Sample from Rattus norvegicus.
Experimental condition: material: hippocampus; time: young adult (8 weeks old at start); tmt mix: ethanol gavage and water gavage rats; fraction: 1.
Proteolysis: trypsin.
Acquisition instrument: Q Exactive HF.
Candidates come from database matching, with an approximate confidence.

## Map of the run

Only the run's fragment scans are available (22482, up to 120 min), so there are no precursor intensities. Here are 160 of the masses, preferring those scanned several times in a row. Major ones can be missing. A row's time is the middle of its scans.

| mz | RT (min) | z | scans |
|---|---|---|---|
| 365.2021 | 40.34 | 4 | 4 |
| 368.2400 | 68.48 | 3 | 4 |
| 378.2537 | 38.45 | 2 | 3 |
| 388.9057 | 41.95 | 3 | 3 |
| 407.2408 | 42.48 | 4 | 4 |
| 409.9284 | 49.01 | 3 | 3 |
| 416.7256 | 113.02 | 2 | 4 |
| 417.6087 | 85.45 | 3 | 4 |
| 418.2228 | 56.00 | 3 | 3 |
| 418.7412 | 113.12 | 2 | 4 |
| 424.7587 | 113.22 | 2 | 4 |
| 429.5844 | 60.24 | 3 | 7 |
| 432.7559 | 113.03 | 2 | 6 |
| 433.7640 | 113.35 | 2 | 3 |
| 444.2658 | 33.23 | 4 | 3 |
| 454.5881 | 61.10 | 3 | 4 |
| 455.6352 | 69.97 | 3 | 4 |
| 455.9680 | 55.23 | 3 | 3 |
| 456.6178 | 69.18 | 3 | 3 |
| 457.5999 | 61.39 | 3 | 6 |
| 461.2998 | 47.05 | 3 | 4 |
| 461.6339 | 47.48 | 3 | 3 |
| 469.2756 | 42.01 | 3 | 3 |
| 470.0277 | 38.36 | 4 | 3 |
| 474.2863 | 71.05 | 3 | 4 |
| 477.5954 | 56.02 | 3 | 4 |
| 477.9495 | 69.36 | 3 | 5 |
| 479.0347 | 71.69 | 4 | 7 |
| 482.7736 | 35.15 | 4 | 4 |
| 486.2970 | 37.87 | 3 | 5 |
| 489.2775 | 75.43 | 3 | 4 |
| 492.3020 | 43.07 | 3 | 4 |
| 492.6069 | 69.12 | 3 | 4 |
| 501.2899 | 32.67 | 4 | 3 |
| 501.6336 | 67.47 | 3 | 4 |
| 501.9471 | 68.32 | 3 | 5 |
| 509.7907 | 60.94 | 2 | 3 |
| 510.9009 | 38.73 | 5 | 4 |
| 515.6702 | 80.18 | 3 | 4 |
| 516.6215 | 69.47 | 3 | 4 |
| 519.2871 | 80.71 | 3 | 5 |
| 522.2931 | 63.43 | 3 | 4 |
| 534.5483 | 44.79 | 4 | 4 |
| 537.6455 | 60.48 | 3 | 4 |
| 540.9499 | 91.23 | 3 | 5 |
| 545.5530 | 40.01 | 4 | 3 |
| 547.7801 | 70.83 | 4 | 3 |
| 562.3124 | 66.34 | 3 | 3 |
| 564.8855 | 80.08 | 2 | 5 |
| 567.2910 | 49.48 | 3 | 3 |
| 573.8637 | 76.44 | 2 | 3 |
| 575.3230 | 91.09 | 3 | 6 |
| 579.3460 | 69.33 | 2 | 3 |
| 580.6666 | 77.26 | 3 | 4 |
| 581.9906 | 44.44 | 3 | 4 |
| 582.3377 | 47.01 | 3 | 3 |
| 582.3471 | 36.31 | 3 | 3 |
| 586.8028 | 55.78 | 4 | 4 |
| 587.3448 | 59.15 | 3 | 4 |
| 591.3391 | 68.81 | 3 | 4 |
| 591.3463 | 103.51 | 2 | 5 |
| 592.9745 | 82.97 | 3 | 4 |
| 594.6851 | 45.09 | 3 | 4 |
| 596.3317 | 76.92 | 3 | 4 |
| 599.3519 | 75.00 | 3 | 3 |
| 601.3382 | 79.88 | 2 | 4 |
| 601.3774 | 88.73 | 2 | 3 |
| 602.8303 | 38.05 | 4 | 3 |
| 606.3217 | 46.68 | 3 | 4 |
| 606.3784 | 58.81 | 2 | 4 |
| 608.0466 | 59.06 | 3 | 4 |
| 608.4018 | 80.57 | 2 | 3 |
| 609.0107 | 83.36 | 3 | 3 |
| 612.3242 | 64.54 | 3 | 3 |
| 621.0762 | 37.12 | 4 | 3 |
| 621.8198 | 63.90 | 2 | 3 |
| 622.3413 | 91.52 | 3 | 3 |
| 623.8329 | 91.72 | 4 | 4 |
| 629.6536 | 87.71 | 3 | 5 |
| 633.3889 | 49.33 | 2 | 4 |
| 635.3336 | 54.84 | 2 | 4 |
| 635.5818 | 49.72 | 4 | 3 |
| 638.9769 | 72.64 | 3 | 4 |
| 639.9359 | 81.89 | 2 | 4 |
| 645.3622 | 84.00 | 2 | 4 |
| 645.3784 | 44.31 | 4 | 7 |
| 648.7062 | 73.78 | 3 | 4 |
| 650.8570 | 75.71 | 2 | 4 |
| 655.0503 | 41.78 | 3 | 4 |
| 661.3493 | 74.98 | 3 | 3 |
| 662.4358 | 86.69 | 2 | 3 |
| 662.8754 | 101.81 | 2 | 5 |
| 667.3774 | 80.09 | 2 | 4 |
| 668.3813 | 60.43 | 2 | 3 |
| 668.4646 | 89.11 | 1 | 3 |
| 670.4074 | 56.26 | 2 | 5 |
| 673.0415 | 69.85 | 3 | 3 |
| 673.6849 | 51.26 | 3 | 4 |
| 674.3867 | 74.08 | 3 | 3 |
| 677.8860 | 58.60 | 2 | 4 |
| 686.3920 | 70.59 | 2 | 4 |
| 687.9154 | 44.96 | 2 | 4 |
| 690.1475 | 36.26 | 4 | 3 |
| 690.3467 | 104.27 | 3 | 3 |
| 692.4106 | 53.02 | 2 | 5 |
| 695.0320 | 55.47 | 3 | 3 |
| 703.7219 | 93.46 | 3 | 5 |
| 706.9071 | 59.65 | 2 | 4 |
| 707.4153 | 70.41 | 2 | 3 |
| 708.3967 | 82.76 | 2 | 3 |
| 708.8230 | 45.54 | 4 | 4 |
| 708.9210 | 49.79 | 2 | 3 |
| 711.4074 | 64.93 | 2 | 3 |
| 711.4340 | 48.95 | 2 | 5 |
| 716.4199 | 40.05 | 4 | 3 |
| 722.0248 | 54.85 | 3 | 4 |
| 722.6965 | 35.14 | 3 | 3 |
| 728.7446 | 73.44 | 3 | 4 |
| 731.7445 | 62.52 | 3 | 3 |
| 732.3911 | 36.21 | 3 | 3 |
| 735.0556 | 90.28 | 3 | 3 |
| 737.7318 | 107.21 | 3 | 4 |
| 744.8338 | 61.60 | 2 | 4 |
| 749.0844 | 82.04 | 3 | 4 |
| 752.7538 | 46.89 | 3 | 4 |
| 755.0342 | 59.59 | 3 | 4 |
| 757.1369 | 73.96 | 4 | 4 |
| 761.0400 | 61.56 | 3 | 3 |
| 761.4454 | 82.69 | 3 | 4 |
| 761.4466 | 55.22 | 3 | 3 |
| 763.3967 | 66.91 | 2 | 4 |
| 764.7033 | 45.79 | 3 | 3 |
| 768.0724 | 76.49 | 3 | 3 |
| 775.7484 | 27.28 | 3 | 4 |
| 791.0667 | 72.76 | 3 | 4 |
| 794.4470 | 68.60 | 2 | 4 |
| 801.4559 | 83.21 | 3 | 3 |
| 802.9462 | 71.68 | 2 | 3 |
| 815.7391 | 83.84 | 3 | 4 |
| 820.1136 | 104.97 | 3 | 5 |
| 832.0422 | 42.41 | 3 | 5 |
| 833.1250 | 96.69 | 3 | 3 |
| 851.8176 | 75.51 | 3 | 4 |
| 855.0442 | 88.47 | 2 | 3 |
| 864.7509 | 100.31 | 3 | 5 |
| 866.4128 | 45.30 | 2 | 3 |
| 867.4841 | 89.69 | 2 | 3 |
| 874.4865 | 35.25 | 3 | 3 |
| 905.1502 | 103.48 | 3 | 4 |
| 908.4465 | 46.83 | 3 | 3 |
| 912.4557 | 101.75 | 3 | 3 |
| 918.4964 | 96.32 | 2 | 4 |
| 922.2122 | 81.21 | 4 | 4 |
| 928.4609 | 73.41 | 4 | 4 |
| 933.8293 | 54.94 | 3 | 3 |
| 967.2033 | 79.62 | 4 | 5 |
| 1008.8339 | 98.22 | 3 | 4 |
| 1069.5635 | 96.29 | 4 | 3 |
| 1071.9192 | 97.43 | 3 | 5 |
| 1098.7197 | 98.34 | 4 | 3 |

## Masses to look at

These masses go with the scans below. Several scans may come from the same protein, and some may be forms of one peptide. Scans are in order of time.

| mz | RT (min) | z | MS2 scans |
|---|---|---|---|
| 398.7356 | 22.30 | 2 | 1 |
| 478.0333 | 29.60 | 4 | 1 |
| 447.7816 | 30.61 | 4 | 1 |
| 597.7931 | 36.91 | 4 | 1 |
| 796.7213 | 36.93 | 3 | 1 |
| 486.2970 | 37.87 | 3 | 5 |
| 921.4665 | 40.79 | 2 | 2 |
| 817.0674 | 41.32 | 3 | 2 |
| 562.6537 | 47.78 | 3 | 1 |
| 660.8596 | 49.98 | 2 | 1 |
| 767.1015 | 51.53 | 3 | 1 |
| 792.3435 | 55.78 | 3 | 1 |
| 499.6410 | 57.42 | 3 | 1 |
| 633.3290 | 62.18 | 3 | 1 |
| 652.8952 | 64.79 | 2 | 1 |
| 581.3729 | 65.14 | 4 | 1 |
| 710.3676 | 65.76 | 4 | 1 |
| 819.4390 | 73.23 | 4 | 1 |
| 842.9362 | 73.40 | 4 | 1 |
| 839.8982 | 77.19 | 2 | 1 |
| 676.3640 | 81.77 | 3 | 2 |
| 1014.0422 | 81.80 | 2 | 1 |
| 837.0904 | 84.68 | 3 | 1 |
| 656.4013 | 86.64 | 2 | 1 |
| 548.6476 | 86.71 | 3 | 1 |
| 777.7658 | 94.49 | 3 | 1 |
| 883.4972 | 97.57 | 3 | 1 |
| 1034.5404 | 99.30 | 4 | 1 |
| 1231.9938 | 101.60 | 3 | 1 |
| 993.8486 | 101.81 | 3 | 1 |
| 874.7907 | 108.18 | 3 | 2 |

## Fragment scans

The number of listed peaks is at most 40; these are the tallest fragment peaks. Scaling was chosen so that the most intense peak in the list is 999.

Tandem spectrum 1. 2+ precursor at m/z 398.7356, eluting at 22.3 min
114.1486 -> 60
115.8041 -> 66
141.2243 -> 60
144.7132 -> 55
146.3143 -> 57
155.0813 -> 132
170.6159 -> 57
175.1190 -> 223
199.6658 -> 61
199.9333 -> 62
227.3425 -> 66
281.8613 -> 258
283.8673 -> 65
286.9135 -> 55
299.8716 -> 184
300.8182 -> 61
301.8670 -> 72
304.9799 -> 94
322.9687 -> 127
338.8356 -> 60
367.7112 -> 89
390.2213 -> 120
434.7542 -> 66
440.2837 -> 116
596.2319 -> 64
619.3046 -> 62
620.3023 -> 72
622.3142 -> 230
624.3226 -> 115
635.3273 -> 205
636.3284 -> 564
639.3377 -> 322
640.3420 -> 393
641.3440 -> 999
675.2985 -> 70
Fragment matches: none
Candidate sequences: unknown

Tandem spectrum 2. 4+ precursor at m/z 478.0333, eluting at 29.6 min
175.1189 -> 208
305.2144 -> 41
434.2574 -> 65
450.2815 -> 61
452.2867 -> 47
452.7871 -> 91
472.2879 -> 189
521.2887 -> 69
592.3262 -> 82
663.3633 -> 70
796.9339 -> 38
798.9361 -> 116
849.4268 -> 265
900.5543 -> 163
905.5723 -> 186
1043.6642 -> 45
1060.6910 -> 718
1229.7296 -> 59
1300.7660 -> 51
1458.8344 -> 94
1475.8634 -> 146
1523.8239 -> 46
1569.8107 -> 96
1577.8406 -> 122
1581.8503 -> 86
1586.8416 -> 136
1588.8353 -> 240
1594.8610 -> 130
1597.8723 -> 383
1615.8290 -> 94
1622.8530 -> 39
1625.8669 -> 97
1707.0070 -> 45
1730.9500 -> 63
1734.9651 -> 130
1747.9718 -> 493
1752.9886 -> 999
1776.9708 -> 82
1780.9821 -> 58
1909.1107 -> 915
Fragment matches:
ion	m/z
y1	175.12
y4	472.29
y6	1060.69
y11	1475.86
b1	434.26
b2	521.29
b3	592.33
b4	663.36
b6	849.43
y6-NH3	1043.66
y8-NH3	1229.73
y9-NH3	1300.77
y11-NH3	1458.83
parent	1909.11
tag ion	305.21
Candidate sequences:
  [+304.2071]-ESAAADK[+304.2071]RPTVR [0.99]

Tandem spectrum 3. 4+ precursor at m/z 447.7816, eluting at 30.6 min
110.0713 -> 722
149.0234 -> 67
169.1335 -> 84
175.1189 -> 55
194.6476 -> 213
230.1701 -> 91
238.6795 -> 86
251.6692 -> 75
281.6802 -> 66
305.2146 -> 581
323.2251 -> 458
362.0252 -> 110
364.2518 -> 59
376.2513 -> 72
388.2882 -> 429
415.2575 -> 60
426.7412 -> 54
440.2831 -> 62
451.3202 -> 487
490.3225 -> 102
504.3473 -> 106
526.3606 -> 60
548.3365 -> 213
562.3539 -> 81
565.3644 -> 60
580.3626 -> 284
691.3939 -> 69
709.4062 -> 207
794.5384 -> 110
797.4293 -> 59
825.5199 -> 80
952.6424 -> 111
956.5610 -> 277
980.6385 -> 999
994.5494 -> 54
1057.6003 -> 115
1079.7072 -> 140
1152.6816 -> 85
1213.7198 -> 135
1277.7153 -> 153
Fragment matches:
ion	m/z
y1	451.32
y2	580.36
y3	709.41
b2	548.34
b3	980.64
b4	1079.71
y2-H2O	562.35
y2-H2O++	281.68
y3-H2O	691.39
a3	952.64
tag ion	305.21
Candidate sequences:
  K[+304.2071]DK[+304.2071]VEEK[+304.2071] [0.65]
  [+304.2071]-KDK[+304.2071]VEEK[+304.2071] [0.25]
The doubt is over which residue is modified.

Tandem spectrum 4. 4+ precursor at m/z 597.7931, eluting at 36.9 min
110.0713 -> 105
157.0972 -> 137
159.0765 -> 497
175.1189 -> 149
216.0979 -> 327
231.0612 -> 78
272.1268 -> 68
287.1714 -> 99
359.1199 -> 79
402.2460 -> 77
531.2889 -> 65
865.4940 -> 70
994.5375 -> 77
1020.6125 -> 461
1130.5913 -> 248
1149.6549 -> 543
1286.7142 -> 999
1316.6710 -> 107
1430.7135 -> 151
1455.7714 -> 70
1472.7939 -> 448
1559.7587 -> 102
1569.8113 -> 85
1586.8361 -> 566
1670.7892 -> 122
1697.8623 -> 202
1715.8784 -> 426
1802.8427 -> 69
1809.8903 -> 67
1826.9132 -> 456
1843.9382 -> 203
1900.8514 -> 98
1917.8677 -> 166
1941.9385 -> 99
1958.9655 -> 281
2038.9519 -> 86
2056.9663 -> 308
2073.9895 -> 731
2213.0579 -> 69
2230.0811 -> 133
Fragment matches:
ion	m/z
y1	175.12
y3	402.25
y4	531.29
y6	1020.61
y7	1149.65
y8	1286.71
y9	1472.79
y10	1586.84
y11	1715.88
y12	1843.94
y13	1958.97
y14	2073.99
y16	2230.08
b2	159.08
b3	216.10
y9-NH3	1455.77
y10-NH3	1569.81
y11-H2O	1697.86
y12-NH3	1826.91
y13-NH3	1941.94
y14-NH3	2056.97
y16-NH3	2213.06
int. GV	157.10
int. DD	231.06
int. DDQ	359.12
imm. H	110.07
Candidate sequences:
  SAGVDDQENWHEGK[+304.2071]ENIR [0.99]

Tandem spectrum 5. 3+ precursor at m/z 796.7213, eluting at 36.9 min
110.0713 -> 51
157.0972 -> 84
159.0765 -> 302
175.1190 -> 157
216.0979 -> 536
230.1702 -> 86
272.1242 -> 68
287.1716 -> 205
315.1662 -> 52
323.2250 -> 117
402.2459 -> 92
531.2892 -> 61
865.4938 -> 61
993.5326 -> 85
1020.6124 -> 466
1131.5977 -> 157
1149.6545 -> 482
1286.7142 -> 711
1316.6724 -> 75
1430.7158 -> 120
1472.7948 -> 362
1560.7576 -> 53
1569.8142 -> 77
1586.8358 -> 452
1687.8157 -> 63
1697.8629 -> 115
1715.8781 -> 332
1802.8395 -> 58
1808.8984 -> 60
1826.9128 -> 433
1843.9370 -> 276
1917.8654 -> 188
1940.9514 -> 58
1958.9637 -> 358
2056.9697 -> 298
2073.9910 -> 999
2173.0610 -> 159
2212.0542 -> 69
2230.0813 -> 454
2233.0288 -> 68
Same neutral mass as scan 4, at another charge and at about the same time. Recurring here: that scan's y8, y9, y10, y11, y12, y13, y14 and y16.
Fragment matches:
ion	m/z
y1	175.12
y3	402.25
y4	531.29
y6	1020.61
y7	1149.65
y8	1286.71
y9	1472.79
y10	1586.84
y11	1715.88
y12	1843.94
y13	1958.96
y14	2073.99
y15	2173.06
y16	2230.08
b2	159.08
b3	216.10
b4	315.17
y10-NH3	1569.81
y11-H2O	1697.86
y12-NH3	1826.91
y13-H2O	1940.95
y14-NH3	2056.97
y16-H2O	2212.05
a4	287.17
int. GV	157.10
int. GVD	272.12
imm. H	110.07
Candidate sequences:
  SAGVDDQENWHEGK[+304.2071]ENIR [0.99]

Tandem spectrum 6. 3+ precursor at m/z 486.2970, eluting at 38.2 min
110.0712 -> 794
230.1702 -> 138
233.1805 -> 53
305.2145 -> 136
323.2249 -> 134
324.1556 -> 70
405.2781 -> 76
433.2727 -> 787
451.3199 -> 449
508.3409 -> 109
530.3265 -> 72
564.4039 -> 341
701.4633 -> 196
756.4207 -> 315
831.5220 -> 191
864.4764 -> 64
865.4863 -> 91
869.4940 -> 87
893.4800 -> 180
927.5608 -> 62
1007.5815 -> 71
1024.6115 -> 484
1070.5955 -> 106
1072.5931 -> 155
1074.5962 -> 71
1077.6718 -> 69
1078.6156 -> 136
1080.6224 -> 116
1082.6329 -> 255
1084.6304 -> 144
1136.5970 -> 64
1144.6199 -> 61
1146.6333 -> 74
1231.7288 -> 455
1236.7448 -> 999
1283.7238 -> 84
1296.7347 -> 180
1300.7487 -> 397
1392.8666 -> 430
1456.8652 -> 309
Fragment matches:
ion	m/z
y1	451.32
y2	564.40
y3	701.46
y5	927.56
y6	1024.61
b1	433.27
b2	530.33
b4	756.42
b5	893.48
y6-NH3	1007.58
a1	405.28
a5	865.49
int. PPE	324.16
imm. H	110.07
tag ion	305.21
Candidate sequences:
  [+304.2071]-QPPEHLK[+304.2071] [0.99]

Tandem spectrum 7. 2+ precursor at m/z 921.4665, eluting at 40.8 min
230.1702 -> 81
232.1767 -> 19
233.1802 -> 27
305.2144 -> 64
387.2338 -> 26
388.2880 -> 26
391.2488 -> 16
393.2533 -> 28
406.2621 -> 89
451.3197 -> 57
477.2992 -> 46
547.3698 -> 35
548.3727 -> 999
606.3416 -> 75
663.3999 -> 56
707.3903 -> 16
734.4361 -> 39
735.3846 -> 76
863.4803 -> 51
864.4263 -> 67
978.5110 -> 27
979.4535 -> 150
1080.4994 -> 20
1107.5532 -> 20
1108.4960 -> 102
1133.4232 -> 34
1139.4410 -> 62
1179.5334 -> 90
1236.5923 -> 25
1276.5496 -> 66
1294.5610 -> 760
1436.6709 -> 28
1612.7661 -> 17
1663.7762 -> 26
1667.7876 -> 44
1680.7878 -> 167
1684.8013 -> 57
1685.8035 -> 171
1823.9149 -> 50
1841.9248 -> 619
Fragment matches:
ion	m/z
y1	451.32
y2	548.37
y3	663.40
y4	734.44
y5	863.48
y6	978.51
y7	1107.55
y8	1236.59
y10	1436.67
b1	406.26
b2	477.30
b3	606.34
b4	735.38
b5	864.43
b6	979.45
b7	1108.50
b8	1179.53
b9	1294.56
b9-H2O	1276.55
a4	707.39
a7	1080.50
parent	1841.92
tag ion	305.21
Candidate sequences:
  [+304.2071]-TAEEEDEADPK[+304.2071] [0.99]

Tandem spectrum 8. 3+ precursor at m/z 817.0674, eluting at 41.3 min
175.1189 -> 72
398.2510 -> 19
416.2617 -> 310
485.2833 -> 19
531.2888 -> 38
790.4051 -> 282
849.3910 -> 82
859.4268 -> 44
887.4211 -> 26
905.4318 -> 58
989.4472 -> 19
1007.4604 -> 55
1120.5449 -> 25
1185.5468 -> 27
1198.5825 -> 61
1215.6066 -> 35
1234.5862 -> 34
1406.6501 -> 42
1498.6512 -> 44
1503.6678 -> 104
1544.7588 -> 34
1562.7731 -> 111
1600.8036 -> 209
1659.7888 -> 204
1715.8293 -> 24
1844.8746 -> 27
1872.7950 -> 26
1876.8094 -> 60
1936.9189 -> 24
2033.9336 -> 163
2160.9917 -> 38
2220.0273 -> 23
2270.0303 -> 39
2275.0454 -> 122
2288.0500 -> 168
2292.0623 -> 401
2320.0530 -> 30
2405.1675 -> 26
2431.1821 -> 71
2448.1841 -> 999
Fragment matches:
ion	m/z
y1	175.12
y3	416.26
y4	531.29
y7	790.41
y8	905.43
y11	1215.61
y15	1600.80
y16	1715.83
y17	1844.87
b5	849.39
b7	1007.46
b8	1120.54
b9	1234.59
b12	1544.76
b13	1659.79
b17	2033.93
y3-H2O	398.25
y8-H2O	887.42
y11-NH3	1198.58
b7-H2O	989.45
Candidate sequences:
  [+304.2071]-GNEEDTGLNPGRDSATN[+0.9840]QIR [0.99]

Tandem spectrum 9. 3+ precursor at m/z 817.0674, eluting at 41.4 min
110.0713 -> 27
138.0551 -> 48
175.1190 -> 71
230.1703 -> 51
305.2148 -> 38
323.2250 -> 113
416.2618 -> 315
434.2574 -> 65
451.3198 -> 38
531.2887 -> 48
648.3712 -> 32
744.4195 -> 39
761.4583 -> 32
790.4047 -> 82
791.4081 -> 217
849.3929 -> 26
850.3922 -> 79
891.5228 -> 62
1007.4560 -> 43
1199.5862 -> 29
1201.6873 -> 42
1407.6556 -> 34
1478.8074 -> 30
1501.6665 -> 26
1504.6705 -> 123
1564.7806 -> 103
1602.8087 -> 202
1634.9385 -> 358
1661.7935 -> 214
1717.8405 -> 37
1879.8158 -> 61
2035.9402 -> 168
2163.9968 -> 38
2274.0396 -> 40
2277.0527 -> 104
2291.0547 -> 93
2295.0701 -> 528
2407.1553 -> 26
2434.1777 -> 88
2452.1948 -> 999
Same precursor as scan 8 and at about the same time. Recurring here: that scan's b5, b7, y1, y3, y4 and y7.
Fragment matches:
ion	m/z
y1	175.12
y3	416.26
y4	531.29
y7	790.40
b5	849.39
b7	1007.46
tag ion	305.21
Candidate sequences:
  [+304.2071]-GNEEDTGLNPGRDSATN[+0.9840]QIR [0.90]

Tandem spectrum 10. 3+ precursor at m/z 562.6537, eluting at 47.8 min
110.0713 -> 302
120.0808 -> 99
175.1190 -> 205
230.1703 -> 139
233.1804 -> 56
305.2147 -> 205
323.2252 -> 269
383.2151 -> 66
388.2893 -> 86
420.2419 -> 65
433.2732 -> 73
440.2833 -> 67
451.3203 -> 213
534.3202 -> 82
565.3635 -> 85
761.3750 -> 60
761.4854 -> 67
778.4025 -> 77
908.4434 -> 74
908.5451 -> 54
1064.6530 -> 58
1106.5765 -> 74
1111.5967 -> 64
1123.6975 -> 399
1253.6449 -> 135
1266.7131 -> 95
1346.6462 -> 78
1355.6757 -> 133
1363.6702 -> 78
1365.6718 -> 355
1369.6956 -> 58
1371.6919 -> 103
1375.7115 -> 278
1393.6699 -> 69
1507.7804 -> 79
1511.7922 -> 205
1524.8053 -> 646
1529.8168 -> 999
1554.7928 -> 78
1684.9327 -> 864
Fragment matches:
ion	m/z
y1	451.32
y2	565.36
y4	761.49
y5	908.55
y6	1064.65
y8	1266.71
b1	420.24
b4	778.40
b4-NH3	761.38
b5-NH3	908.44
imm. F	120.08
tag ion	305.21
Candidate sequences:
  [+304.2071]-DSDRFPVNK[+304.2071] [0.90]

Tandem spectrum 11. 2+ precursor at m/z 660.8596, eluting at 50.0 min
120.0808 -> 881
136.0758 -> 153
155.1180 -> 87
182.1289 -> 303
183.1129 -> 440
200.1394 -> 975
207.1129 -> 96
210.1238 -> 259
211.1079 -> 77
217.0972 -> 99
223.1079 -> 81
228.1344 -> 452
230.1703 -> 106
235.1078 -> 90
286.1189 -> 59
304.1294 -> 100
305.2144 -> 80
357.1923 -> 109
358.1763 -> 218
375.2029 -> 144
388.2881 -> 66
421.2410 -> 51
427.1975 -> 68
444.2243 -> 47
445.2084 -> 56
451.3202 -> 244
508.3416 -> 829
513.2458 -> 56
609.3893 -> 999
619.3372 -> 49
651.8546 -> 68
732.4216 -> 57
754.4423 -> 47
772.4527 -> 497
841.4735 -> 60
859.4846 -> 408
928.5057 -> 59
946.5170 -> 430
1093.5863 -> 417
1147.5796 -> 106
Fragment matches:
ion	m/z
y1	451.32
y2	508.34
y3	609.39
y4	772.45
y5	859.48
y6	946.52
y7	1093.59
b2	228.13
b3	375.20
y4-H2O	754.44
y5-H2O	841.47
y5-H2O++	421.24
y6-H2O	928.51
b2-H2O	210.12
b2-NH3	211.11
b3-H2O	357.19
b3-NH3	358.18
b4-H2O	444.22
b4-NH3	445.21
a2	200.14
parent-H2O++	651.85
int. FS-CO	207.11
int. FS-H2O	217.10
int. FS	235.11
imm. F	120.08
imm. Y	136.08
tag ion	305.21
Candidate sequences:
  QVFSSYTGK[+304.2071] [0.99]

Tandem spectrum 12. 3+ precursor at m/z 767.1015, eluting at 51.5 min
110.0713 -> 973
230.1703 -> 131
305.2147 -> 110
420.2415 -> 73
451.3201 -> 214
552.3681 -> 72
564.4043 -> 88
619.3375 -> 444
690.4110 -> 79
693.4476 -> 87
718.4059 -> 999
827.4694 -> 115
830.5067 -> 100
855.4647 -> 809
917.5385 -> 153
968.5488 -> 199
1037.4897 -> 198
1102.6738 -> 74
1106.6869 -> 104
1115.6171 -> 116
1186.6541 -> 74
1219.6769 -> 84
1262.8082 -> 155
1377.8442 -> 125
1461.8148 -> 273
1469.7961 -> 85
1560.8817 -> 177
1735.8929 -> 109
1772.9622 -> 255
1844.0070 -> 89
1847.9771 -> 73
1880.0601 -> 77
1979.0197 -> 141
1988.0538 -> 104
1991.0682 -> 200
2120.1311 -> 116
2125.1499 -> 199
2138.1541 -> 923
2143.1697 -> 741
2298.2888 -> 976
Fragment matches:
ion	m/z
y1	451.32
y2	564.40
y3	693.45
y4	830.51
y5	1262.81
y6	1377.84
y11	1880.06
b1	420.24
b7	1037.49
b8	1469.80
b10	1735.89
imm. H	110.07
tag ion	305.21
Candidate sequences:
  [+304.2071]-DNSGMIDK[+304.2071]HELK[+304.2071] [0.99]

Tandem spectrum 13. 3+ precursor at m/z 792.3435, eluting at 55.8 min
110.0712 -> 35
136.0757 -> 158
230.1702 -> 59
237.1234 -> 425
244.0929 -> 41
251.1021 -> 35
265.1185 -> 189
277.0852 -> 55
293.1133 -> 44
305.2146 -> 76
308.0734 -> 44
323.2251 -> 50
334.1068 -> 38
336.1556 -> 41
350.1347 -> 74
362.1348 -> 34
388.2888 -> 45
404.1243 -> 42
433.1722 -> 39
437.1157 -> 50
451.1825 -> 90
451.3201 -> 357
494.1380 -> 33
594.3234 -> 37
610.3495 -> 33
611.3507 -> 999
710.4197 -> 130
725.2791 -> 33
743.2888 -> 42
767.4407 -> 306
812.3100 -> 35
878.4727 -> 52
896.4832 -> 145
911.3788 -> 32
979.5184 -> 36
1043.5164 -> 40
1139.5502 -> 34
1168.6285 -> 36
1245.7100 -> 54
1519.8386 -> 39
Fragment matches:
ion	m/z
y1	451.32
y2	611.35
y3	710.42
y4	767.44
y5	896.48
y6	1043.52
b2	265.12
b3	336.16
b4	451.18
b6	743.29
y2-NH3	594.32
y5-H2O	878.47
y6-CH4SO	979.52
y7-CH4SO	1139.55
b4-H2O	433.17
b6-H2O	725.28
b7-H2O	812.31
b8-H2O	911.38
a2	237.12
int. NE	244.09
int. M[+15.9949]E	277.09
int. YE	293.11
int. C[+57.0215]M[+15.9949]	308.07
int. M[+15.9949]EG	334.11
int. YAD	350.13
int. NEC[+57.0215]	404.12
int. EC[+57.0215]M[+15.9949]	437.12
int. C[+57.0215]M[+15.9949]EG	494.14
imm. Y	136.08
tag ion	305.21
Candidate sequences:
  TYADYESVNEC[+57.0215]M[+15.9949]EGVC[+57.0215]K[+304.2071] [0.99]

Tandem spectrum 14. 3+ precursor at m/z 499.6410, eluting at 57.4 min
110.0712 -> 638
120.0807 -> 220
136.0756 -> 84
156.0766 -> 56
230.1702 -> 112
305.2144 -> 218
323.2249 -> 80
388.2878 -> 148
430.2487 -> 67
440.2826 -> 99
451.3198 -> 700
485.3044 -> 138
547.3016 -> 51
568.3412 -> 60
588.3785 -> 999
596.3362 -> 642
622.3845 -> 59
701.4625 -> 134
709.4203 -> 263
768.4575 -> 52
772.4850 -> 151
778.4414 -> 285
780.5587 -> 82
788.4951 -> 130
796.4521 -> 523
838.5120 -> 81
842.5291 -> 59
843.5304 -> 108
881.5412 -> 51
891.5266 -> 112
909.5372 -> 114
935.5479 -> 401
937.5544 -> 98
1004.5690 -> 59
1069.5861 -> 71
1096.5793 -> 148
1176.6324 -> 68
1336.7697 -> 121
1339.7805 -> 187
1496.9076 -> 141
Fragment matches:
ion	m/z
y1	451.32
y2	588.38
y3	701.46
y4	788.50
b2	596.34
b3	709.42
b4	796.45
b5	909.54
b4-H2O	778.44
b5-H2O	891.53
a1	440.28
a2	568.34
a4	768.46
a5	881.54
parent	1496.91
imm. H	110.07
imm. Y	136.08
tag ion	305.21
Candidate sequences:
  [+304.2071]-YQLSIHK[+304.2071] [0.99]

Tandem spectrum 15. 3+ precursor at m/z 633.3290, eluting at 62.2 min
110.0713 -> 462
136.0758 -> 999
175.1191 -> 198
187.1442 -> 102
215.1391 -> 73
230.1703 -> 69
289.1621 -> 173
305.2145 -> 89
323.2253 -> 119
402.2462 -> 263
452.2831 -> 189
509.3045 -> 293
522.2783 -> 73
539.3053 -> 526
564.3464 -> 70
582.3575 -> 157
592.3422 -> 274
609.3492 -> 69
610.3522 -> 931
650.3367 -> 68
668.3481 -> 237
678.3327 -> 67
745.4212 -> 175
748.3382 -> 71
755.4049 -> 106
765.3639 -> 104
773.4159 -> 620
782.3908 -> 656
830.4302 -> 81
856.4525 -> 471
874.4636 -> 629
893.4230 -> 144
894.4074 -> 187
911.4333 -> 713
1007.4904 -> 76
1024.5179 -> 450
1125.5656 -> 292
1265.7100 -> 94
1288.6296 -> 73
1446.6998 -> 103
Fragment matches:
ion	m/z
y1	175.12
y2	289.16
y3	402.25
y4	539.31
y5	668.35
y6	782.39
y7	911.43
y8	1024.52
y9	1125.57
y10	1288.63
y12	1446.70
b1	452.28
b2	509.30
b3	610.35
b4	773.42
b5	874.46
y4-NH3	522.28
y5-H2O	650.34
y6-NH3	765.36
y7-H2O	893.42
y7-NH3	894.41
y8-NH3	1007.49
b3-H2O	592.34
b4-H2O	755.40
b5-H2O	856.45
a3	582.36
a4	745.42
int. TL-CO	187.14
int. TL	215.14
imm. H	110.07
imm. Y	136.08
tag ion	305.21
Candidate sequences:
  [+304.2071]-FGTYTLENEHLNR [0.99]

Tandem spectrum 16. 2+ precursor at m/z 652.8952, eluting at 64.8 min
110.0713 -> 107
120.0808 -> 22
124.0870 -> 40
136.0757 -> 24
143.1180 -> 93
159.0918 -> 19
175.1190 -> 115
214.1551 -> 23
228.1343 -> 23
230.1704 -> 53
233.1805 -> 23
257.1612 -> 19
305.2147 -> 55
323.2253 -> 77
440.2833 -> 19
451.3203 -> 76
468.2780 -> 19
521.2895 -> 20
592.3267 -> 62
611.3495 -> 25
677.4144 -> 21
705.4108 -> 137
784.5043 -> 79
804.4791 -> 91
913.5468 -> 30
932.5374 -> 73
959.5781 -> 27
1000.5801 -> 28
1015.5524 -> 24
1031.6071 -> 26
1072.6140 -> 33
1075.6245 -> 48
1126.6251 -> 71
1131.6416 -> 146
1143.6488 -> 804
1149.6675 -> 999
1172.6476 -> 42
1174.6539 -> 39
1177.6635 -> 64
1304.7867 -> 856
Fragment matches:
ion	m/z
y1	175.12
y7	784.50
y8	913.55
b2	521.29
b3	592.33
b4	705.41
b5	804.48
b6	932.54
b7	1031.61
y2-NH3	257.16
a4	677.41
parent	1304.79
tag ion	305.21
Candidate sequences:
  [+304.2071]-SEALVQVVR [0.90]

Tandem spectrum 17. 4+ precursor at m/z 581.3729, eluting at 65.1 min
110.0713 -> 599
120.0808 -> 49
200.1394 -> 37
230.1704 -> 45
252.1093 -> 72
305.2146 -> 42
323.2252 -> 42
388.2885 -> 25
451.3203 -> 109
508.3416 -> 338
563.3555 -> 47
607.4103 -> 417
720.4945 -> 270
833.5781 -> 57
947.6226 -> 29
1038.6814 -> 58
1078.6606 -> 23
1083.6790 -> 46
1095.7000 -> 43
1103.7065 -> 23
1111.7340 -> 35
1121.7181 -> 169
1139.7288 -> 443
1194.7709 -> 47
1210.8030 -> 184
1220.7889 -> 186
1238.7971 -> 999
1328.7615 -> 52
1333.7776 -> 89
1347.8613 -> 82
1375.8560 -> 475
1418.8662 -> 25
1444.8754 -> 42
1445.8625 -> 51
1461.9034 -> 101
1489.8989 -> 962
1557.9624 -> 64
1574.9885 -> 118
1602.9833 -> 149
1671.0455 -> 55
Fragment matches:
ion	m/z
y1	451.32
y2	508.34
y3	607.41
y4	720.49
y5	833.58
y6	947.62
b4	1038.68
b5	1139.73
b6	1238.80
b7	1375.86
b8	1489.90
b9	1602.98
b5-H2O	1121.72
b6-H2O	1220.79
a5	1111.73
a6	1210.80
a7	1347.86
a8	1461.90
a9	1574.99
int. HN	252.11
imm. H	110.07
tag ion	305.21
Candidate sequences:
  [+304.2071]-K[+304.2071]VTTTVHNIIVGK[+304.2071] [0.99]

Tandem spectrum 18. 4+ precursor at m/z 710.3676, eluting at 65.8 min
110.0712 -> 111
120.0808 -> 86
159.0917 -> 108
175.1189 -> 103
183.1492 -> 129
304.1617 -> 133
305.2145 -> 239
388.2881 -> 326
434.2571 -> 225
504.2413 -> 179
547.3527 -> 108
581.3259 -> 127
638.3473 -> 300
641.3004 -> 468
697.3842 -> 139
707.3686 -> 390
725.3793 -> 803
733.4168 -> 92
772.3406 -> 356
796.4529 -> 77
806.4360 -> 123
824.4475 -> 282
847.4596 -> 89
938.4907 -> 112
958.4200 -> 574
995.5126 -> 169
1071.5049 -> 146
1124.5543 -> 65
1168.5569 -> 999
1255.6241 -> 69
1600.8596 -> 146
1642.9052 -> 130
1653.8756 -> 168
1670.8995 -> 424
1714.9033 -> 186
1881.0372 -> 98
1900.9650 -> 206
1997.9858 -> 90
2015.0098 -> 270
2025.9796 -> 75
Fragment matches:
ion	m/z
y1	175.12
y2	304.16
y4	504.24
y5	641.30
y6	772.34
y7	958.42
y8	1071.50
y9	1168.56
y10	1600.86
y11	1714.90
y13	1900.97
y14	2015.01
b1	434.26
b2	581.33
b3	638.35
b4	725.38
b5	824.45
b6	938.49
b7	995.51
b8	1124.55
b10	1670.90
b12	1881.04
y14-NH3	1997.99
b4-H2O	707.37
b5-H2O	806.44
b10-NH3	1653.88
a4	697.38
a5	796.45
a10	1642.91
int. NK[+304.2071]	547.35
int. GENK[+304.2071]	733.42
imm. H	110.07
imm. F	120.08
imm. W	159.09
tag ion	305.21
Candidate sequences:
  [+304.2071]-EFGSVNGENK[+304.2071]PIWMHAEER [0.99]

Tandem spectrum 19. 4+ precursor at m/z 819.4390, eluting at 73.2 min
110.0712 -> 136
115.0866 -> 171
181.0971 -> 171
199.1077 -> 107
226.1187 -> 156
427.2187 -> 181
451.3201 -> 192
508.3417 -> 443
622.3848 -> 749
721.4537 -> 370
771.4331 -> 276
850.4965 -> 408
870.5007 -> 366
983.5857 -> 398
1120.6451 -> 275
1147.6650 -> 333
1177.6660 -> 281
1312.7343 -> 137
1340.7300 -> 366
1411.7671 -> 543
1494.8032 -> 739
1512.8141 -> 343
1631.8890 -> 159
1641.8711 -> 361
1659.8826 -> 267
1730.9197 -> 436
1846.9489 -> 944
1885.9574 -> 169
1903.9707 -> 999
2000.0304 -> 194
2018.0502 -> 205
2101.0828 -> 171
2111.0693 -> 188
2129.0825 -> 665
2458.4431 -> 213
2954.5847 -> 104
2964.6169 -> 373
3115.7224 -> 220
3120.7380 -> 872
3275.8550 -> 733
Fragment matches:
ion	m/z
y1	451.32
y2	508.34
y3	622.38
y4	721.45
y5	850.50
y8	1147.67
b4	771.43
b5	870.50
b6	983.59
b7	1120.65
b8	1177.67
b9	1340.73
b10	1411.77
b11	1512.81
b12	1659.88
b13	1730.92
b16	2000.03
y15-NH3	1846.95
b11-H2O	1494.80
b12-H2O	1641.87
b17-NH3	2111.07
a9	1312.73
a12	1631.89
int. PT-H2O	181.10
int. PT	199.11
int. PQ	226.12
int. PTVE	427.22
imm. H	110.07
Candidate sequences:
  [+304.2071]-SHIEVIHGYATFADGPQPTVEVNGK[+304.2071] [0.99]

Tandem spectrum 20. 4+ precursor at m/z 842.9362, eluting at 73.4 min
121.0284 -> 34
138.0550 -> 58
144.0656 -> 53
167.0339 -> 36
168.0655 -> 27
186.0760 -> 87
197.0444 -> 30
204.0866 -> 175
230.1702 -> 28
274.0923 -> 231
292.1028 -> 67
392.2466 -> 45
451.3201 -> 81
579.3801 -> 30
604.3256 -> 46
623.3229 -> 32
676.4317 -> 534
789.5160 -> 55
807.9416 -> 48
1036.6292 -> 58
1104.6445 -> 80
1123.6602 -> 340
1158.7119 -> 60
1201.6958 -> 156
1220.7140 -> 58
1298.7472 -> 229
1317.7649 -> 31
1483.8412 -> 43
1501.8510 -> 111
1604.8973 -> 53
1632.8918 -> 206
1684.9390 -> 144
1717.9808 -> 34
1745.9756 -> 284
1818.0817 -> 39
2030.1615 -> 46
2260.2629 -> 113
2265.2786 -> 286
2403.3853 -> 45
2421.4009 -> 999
Fragment matches:
ion	m/z
y1	451.32
y2	579.38
y3	676.43
y4	789.52
y7	1104.64
y8	1201.70
y9	1298.75
y11	1818.08
y13	2030.16
b1	392.25
b3	604.33
b4	1036.63
b5	1123.66
b6	1220.71
b7	1317.76
b9	1501.85
b10	1632.89
b11	1745.98
b9-H2O	1483.84
b10-H2O++	807.94
a10	1604.90
a11	1717.98
HexNAc fragment	138.06
HexNAc fragment	144.07
HexNAc-2H2O	168.07
HexNAc-H2O	186.08
HexNAc	204.09
NeuAc-H2O	274.09
NeuAc	292.10
Y0	2421.40
int. PPPSML	623.32
Candidate sequences:
  [+304.2071]-SPDK[+304.2071]SPPPSMLPQK[+304.2071] and O-linked sugar of composition HexNAc1Hex1NeuAc2 (+947.323 Da), position not fixed by the fragments [0.90]

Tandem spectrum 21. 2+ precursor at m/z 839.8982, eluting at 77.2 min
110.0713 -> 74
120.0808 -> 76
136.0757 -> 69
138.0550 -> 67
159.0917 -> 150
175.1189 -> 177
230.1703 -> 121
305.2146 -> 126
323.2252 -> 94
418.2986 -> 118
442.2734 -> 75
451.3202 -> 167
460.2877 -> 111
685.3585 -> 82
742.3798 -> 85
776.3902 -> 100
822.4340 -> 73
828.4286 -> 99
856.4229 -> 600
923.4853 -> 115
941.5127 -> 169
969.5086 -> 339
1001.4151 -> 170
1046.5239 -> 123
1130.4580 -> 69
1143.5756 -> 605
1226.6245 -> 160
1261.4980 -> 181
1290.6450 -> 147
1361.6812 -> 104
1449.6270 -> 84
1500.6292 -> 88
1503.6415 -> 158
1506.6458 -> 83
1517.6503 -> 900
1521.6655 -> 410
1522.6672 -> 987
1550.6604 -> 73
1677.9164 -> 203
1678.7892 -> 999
Fragment matches:
ion	m/z
y1	175.12
y7	1001.42
y8	1130.46
y9	1261.50
b1	418.30
parent	1678.79
imm. Y	136.08
imm. W	159.09
tag ion	305.21
Candidate sequences:
  [+304.2071]-LMESYC[+57.0215]ETWR [0.90]

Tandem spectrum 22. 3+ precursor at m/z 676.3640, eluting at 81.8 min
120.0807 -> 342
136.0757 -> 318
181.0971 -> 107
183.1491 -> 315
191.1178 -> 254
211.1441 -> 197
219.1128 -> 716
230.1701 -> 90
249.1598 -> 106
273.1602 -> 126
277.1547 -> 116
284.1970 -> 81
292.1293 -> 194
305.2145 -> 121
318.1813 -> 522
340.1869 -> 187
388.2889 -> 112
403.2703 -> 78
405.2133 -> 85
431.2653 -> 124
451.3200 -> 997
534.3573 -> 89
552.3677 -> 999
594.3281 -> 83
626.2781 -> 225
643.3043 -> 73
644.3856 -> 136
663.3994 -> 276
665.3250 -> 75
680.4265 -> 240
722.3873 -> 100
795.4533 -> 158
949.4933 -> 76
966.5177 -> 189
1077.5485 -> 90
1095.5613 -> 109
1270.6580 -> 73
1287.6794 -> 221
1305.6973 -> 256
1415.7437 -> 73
Fragment matches:
ion	m/z
y1	451.32
y2	552.37
y3	680.43
y4	795.45
y6	966.52
y7	1095.56
y9	1305.70
b2	219.11
b3	318.18
b4	431.27
b5	594.33
b6	722.39
y2-H2O	534.36
y3-NH3	663.40
y6-NH3	949.49
y7-H2O	1077.55
y9-H2O	1287.68
y10-H2O	1415.74
a2	191.12
a4	403.27
int. PL-CO	183.15
int. PL	211.14
int. LY-CO	249.16
int. LY	277.15
int. AVL	284.20
int. YQ	292.13
int. PLE	340.19
int. LYQ	405.21
int. PLEGND	626.28
imm. F	120.08
imm. Y	136.08
tag ion	305.21
Candidate sequences:
  FAVLYQPLEGNDQTK[+304.2071] [0.99]

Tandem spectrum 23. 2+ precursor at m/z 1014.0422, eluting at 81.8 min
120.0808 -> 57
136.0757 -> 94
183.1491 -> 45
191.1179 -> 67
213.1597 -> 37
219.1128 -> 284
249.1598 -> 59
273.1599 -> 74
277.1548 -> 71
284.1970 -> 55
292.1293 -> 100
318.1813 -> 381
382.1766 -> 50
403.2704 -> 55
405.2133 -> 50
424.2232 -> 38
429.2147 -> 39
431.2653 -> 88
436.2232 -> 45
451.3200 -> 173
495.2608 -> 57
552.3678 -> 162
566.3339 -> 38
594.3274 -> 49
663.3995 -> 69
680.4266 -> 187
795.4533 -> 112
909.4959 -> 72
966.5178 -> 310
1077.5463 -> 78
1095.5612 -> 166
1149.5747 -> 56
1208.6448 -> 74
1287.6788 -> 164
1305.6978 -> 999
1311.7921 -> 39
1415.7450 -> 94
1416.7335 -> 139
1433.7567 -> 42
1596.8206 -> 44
The same neutral mass as scan 22, at another charge and at about the same time. The peaks in common include scan 22's b5, y1, y2, y3, y4, y6, y7 and y9.
Fragment matches:
ion	m/z
y1	451.32
y2	552.37
y3	680.43
y4	795.45
y5	909.50
y6	966.52
y7	1095.56
y8	1208.64
y9	1305.70
y10	1433.76
y11	1596.82
b2	219.11
b3	318.18
b4	431.27
b5	594.33
y3-NH3	663.40
y7-H2O	1077.55
y9-H2O	1287.68
y10-H2O	1415.75
y10-NH3	1416.73
a2	191.12
a4	403.27
a5	566.33
int. VL	213.16
int. LY-CO	249.16
int. LY	277.15
int. AVL	284.20
int. YQ	292.13
int. LYQ	405.21
imm. F	120.08
imm. Y	136.08
Candidate sequences:
  FAVLYQPLEGNDQTK[+304.2071] [0.99]

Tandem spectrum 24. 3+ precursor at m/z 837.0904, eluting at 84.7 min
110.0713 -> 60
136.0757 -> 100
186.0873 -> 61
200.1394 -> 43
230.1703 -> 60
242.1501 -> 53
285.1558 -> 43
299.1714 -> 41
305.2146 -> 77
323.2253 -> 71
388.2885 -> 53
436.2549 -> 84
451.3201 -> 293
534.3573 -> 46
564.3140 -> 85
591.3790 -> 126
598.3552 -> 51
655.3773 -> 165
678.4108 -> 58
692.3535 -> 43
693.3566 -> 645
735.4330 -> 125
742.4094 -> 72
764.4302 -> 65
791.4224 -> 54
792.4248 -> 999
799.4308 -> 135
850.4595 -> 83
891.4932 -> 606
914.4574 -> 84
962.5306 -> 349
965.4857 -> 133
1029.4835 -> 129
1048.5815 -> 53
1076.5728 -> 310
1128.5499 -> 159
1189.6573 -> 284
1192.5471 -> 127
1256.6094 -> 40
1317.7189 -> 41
Fragment matches:
ion	m/z
y1	451.32
y2	598.36
y3	655.38
y4	742.41
y5	799.43
y6	914.46
y7	1029.48
y8	1192.55
b1	436.25
b2	564.31
b3	693.36
b4	792.42
b5	891.49
b6	962.53
b7	1076.57
b8	1189.66
b9	1317.72
y2-CH4SO	534.36
y3-CH4SO	591.38
y4-CH4SO	678.41
y5-CH4SO	735.43
y6-CH4SO	850.46
y7-CH4SO	965.49
y8-CH4SO	1128.55
y9-CH4SO	1256.61
a4	764.43
a7	1048.58
int. AN	186.09
int. LQ	242.15
int. VAN	285.16
int. ANL	299.17
imm. Y	136.08
tag ion	305.21
Candidate sequences:
  [+304.2071]-MQEVVANLQYDDGSGM[+15.9949]K[+304.2071] [0.99]

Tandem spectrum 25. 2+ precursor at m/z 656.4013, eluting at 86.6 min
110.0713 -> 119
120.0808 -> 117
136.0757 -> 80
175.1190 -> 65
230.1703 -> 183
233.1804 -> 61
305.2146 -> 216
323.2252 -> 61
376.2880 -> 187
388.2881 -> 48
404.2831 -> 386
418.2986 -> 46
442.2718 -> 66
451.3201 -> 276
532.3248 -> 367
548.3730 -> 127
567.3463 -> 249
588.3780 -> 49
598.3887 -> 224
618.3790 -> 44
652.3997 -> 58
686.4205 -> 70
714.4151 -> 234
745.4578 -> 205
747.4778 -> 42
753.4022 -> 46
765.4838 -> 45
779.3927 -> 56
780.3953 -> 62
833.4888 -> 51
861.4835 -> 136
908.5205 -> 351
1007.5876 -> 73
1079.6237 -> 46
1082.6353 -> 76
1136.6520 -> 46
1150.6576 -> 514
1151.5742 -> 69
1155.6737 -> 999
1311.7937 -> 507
Fragment matches: none
Candidate sequences: no reliable match

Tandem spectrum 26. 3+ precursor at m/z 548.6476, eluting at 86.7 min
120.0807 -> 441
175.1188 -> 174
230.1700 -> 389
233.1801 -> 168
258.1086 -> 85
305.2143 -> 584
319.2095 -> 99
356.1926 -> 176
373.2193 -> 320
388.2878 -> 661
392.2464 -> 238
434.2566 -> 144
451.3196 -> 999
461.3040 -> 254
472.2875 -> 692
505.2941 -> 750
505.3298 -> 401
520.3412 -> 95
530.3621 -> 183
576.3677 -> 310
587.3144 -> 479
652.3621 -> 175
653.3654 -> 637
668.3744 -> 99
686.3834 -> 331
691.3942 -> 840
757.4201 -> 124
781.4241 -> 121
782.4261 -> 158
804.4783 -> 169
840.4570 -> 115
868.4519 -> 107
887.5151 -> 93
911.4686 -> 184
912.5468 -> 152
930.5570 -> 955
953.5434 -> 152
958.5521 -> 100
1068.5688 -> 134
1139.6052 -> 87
Fragment matches:
ion	m/z
y1	175.12
y3	373.22
y4	472.29
y5	587.31
y6	686.38
y7	757.42
y8	840.46
y9	953.54
y10	1068.57
y11	1139.61
b1	392.25
b2	505.33
b3	576.37
b4	691.39
b5	804.48
b6	887.52
b7	958.55
y3-NH3	356.19
y6-H2O	668.37
a7	930.56
tag ion	305.21
Candidate sequences:
  [+304.2071]-SLADLT[-18.0106]AVDVPTR [0.90]

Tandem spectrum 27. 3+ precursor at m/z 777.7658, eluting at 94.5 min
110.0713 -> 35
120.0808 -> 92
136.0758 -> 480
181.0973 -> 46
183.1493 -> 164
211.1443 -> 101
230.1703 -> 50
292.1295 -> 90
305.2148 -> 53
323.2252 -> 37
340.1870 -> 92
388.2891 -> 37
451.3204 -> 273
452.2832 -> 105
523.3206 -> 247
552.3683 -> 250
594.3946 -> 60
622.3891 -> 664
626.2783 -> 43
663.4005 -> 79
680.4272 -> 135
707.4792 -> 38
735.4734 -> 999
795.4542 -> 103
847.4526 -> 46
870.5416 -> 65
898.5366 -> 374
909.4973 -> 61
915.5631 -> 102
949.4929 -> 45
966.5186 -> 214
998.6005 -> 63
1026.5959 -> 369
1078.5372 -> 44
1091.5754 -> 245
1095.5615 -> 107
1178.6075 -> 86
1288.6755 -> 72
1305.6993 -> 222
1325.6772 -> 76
Relative to scan 22, the neutral mass is about 304.21 Da heavier. The peaks in common include scan 22's y1, y2, y3, y4, y6, y7 and y9. Shifted by that mass: scan 22's b2 to 523.32, b3 to 622.39, b4 to 735.47, b5 to 898.54, b6 to 1026.60.
Fragment matches:
ion	m/z
y1	451.32
y2	552.37
y3	680.43
y4	795.45
y5	909.50
y6	966.52
y7	1095.56
y9	1305.70
b1	452.28
b2	523.32
b3	622.39
b4	735.47
b5	898.54
b6	1026.60
y3-NH3	663.40
y6-NH3	949.49
y7-NH3	1078.54
y9-NH3	1288.68
a3	594.39
a4	707.48
a5	870.54
a6	998.60
int. PL-CO	183.15
int. PL	211.14
int. YQ	292.13
int. PLE	340.19
int. PLEGND	626.28
imm. F	120.08
imm. Y	136.08
tag ion	305.21
Candidate sequences:
  [+304.2071]-FAVLYQPLEGNDQTK[+304.2071] [0.99]

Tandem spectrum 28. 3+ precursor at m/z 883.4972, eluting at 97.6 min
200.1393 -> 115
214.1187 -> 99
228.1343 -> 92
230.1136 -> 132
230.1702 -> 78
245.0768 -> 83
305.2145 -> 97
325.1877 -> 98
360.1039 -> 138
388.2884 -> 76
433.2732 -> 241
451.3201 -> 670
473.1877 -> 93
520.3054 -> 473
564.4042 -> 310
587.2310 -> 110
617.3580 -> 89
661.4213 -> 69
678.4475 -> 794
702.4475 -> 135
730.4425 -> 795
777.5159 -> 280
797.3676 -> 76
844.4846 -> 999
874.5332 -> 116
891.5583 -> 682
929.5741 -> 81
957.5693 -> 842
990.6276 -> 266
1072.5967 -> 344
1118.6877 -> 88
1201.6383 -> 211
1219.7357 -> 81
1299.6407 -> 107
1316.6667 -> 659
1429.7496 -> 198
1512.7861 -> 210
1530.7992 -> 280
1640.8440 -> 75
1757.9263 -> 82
Fragment matches:
ion	m/z
y1	451.32
y2	564.40
y3	678.45
y4	777.52
y5	891.56
y6	990.63
y7	1118.69
y8	1219.74
b1	433.27
b2	520.31
b3	617.36
b4	730.44
b5	844.48
b6	957.57
b7	1072.60
b8	1201.64
b9	1316.67
b10	1429.75
b11	1530.80
b13	1757.93
y3-NH3	661.42
y5-NH3	874.53
b9-NH3	1299.64
b11-H2O	1512.79
b12-H2O	1640.84
a4	702.45
a6	929.57
int. IN-CO	200.14
int. VN	214.12
int. IN	228.13
int. TQ	230.11
int. DE	245.08
int. PIN	325.19
int. DED	360.10
int. IDED	473.19
tag ion	305.21
Candidate sequences:
  [+304.2071]-QSPINIDEDLTQVNVNLK[+304.2071] [0.99]

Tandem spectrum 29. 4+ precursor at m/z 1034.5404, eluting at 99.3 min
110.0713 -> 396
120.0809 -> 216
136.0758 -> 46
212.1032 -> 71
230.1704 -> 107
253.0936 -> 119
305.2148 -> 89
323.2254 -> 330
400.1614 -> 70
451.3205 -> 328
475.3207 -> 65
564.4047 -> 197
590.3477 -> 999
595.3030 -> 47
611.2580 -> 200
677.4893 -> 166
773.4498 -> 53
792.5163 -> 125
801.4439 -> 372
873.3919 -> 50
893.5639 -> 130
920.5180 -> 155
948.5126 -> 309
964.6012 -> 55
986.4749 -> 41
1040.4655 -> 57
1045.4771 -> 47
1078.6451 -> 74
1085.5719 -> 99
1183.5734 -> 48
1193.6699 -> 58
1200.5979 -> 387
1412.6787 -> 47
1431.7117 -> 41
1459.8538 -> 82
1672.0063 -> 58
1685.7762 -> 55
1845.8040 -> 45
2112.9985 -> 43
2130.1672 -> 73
Fragment matches: none
Candidate sequences: unassigned

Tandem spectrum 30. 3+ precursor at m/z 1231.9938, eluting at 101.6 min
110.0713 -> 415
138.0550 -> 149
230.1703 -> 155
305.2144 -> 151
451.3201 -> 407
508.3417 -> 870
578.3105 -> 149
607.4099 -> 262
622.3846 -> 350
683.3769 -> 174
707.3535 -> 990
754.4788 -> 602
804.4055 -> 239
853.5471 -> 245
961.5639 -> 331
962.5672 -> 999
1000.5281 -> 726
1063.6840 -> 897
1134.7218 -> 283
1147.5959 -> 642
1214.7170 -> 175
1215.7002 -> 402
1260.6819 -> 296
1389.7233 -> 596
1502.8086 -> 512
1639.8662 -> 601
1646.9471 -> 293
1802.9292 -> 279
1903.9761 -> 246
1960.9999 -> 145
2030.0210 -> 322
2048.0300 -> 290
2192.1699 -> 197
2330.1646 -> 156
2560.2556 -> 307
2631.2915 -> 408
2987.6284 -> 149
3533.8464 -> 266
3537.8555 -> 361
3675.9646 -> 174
Fragment matches:
ion	m/z
y1	451.32
y2	508.34
y3	607.41
y4	754.48
y5	853.55
y7	1063.68
y8	1134.72
y13	1646.95
y18	2192.17
y25	2987.63
b3	578.31
b4	707.35
b5	804.41
b7	1000.53
b8	1147.60
b9	1260.68
b10	1389.72
b11	1502.81
b12	1639.87
b13	1802.93
b14	1903.98
b15	1961.00
b16	2048.03
b19	2330.16
b21	2560.26
b22	2631.29
b16-H2O	2030.02
int. PPVFLE	683.38
imm. H	110.07
tag ion	305.21
Candidate sequences:
  [+304.2071]-GSEEPPVFLEIHYTGSPNATEAPLVFVGK[+304.2071] [0.99]

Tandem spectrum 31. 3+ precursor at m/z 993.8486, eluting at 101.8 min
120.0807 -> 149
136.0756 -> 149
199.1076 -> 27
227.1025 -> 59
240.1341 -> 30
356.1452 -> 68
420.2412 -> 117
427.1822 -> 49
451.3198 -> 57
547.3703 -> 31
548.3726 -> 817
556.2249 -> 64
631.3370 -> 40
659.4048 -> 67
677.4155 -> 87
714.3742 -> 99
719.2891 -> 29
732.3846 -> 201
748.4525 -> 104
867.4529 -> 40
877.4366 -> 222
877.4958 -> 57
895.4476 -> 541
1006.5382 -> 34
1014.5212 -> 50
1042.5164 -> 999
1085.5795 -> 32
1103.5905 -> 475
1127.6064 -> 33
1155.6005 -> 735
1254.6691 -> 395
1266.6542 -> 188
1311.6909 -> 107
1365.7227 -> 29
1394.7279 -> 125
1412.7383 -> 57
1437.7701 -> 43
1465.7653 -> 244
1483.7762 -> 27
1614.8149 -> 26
Fragment matches:
ion	m/z
y1	451.32
y2	548.37
y3	677.42
y4	748.45
y5	877.50
y6	1006.54
y7	1103.59
y8	1266.65
y9	1365.72
b1	420.24
b3	631.34
b4	732.38
b5	895.45
b6	1042.52
b7	1155.60
b8	1254.67
b9	1311.69
b10	1412.74
b11	1483.78
b12	1614.81
y3-H2O	659.40
y7-H2O	1085.58
b4-H2O	714.37
b5-H2O	877.44
b10-H2O	1394.73
b11-H2O	1465.77
a5	867.45
a6	1014.52
a7	1127.61
int. PE-CO	199.11
int. PE	227.10
int. PEE	356.15
int. PEEA	427.18
int. PEEAE	556.22
imm. F	120.08
imm. Y	136.08
Candidate sequences:
  [+304.2071]-DPNTYFIVGTAMVYPEEAEPK[+304.2071] [0.99]

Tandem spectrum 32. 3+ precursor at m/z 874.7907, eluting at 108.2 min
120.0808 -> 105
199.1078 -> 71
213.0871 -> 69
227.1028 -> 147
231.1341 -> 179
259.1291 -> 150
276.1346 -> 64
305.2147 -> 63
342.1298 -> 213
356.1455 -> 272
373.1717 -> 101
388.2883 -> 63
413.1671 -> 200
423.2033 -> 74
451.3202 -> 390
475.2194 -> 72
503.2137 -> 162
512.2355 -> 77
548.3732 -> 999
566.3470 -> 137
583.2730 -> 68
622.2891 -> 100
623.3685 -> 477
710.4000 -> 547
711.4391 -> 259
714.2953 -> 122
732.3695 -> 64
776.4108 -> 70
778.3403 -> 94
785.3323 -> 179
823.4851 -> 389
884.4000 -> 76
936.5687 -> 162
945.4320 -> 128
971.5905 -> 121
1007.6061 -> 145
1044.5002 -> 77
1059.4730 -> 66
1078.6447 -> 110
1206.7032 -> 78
Fragment matches: none
Candidate sequences: no reliable match

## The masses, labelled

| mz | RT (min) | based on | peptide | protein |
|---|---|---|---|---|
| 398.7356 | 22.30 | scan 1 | unassigned | - |
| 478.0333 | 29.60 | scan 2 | [+304.2071]-ESAAADK[+304.2071]RPTVR | Ndufs3 |
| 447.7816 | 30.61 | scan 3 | K[+304.2071]DK[+304.2071]VEEK[+304.2071] (site uncertain) | Ptms |
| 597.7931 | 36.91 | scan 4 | SAGVDDQENWHEGK[+304.2071]ENIR | Lap3 |
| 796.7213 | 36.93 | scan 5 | SAGVDDQENWHEGK[+304.2071]ENIR | Lap3 |
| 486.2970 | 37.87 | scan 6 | [+304.2071]-QPPEHLK[+304.2071] | Ndufs3 |
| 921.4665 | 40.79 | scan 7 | [+304.2071]-TAEEEDEADPK[+304.2071] | Ptms |
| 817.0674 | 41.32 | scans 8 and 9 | [+304.2071]-GNEEDTGLNPGRDSATN[+0.9840]QIR | Ptprz1 |
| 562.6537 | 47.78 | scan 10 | [+304.2071]-DSDRFPVNK[+304.2071] | Ptprz1 |
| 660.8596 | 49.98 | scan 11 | QVFSSYTGK[+304.2071] | Ptprz1 |
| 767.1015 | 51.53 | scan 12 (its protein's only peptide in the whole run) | [+304.2071]-DNSGMIDK[+304.2071]HELK[+304.2071] | Pdcd6 (rests on one peptide) |
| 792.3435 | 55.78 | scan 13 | TYADYESVNEC[+57.0215]M[+15.9949]EGVC[+57.0215]K[+304.2071] | Erh |
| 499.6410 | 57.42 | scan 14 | [+304.2071]-YQLSIHK[+304.2071] | Atp1a1 |
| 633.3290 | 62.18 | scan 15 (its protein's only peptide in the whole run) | [+304.2071]-FGTYTLENEHLNR | Vti1b (rests on one peptide) |
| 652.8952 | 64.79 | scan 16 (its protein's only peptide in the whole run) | [+304.2071]-SEALVQVVR | Galnt9 (rests on one peptide) |
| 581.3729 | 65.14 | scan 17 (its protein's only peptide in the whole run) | [+304.2071]-K[+304.2071]VTTTVHNIIVGK[+304.2071] | Osbp (rests on one peptide) |
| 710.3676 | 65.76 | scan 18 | [+304.2071]-EFGSVNGENK[+304.2071]PIWMHAEER | Klc2 |
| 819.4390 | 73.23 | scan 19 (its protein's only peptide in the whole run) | [+304.2071]-SHIEVIHGYATFADGPQPTVEVNGK[+304.2071] | Gsr (rests on one peptide) |
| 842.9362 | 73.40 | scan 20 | [+304.2071]-SPDK[+304.2071]SPPPSMLPQK[+304.2071] with O-linked sugar of composition HexNAc1Hex1NeuAc2 (+947.323 Da); the site is not settled | Ptprz1 |
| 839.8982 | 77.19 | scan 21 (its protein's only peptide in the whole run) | [+304.2071]-LMESYC[+57.0215]ETWR | Col18a1 (rests on one peptide) |
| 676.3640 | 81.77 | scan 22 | FAVLYQPLEGNDQTK[+304.2071] | Ptprz1 |
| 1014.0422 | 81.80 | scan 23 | FAVLYQPLEGNDQTK[+304.2071] | Ptprz1 |
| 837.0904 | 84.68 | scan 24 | [+304.2071]-MQEVVANLQYDDGSGM[+15.9949]K[+304.2071] | Ddb1 |
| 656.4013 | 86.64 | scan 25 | unassigned | - |
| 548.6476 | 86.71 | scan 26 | [+304.2071]-SLADLT[-18.0106]AVDVPTR | Ndufs3 |
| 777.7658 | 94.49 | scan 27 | [+304.2071]-FAVLYQPLEGNDQTK[+304.2071] | Ptprz1 |
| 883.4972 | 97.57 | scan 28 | [+304.2071]-QSPINIDEDLTQVNVNLK[+304.2071] | Ptprz1 |
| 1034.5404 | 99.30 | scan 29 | unassigned | - |
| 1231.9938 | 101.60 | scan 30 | [+304.2071]-GSEEPPVFLEIHYTGSPNATEAPLVFVGK[+304.2071] | Lap3 |
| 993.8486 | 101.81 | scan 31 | [+304.2071]-DPNTYFIVGTAMVYPEEAEPK[+304.2071] | Ddb1 |
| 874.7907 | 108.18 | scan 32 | unassigned | - |

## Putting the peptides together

- Scans 2, 6 and 26: 3 peptides of NADH dehydrogenase [ubiquinone] iron-sulfur protein 3, mitochondrial (Ndufs3, D3ZG43). These scans cover residues 118-129, 191-203 and 328-334 of its 345 residues.
- Scans 3 and 7: 2 peptides of Parathymosin (Ptms, P04550). These scans cover residues 21-27 and 82-92 of its 102 residues.
- Scans 4, 5 and 30: 2 peptides of Cytosol aminopeptidase (Lap3, Q68FS4). These scans cover residues 105-122 and 254-282 of its 519 residues.
- Scans 8, 9, 10, 11, 20, 22, 23, 27 and 28: 6 peptides of Receptor-type tyrosine-protein phosphatase zeta (Ptprz1, Q62656). These scans cover residues 61-78, 295-303, 346-360, 436-455, 1439-1447 and 1502-1515 of its 2316 residues.
- Scans 24 and 31: 2 peptides of DNA damage-binding protein 1 (Ddb1, Q9ESW0). These scans cover residues 824-844 and 1105-1121 of its 1140 residues.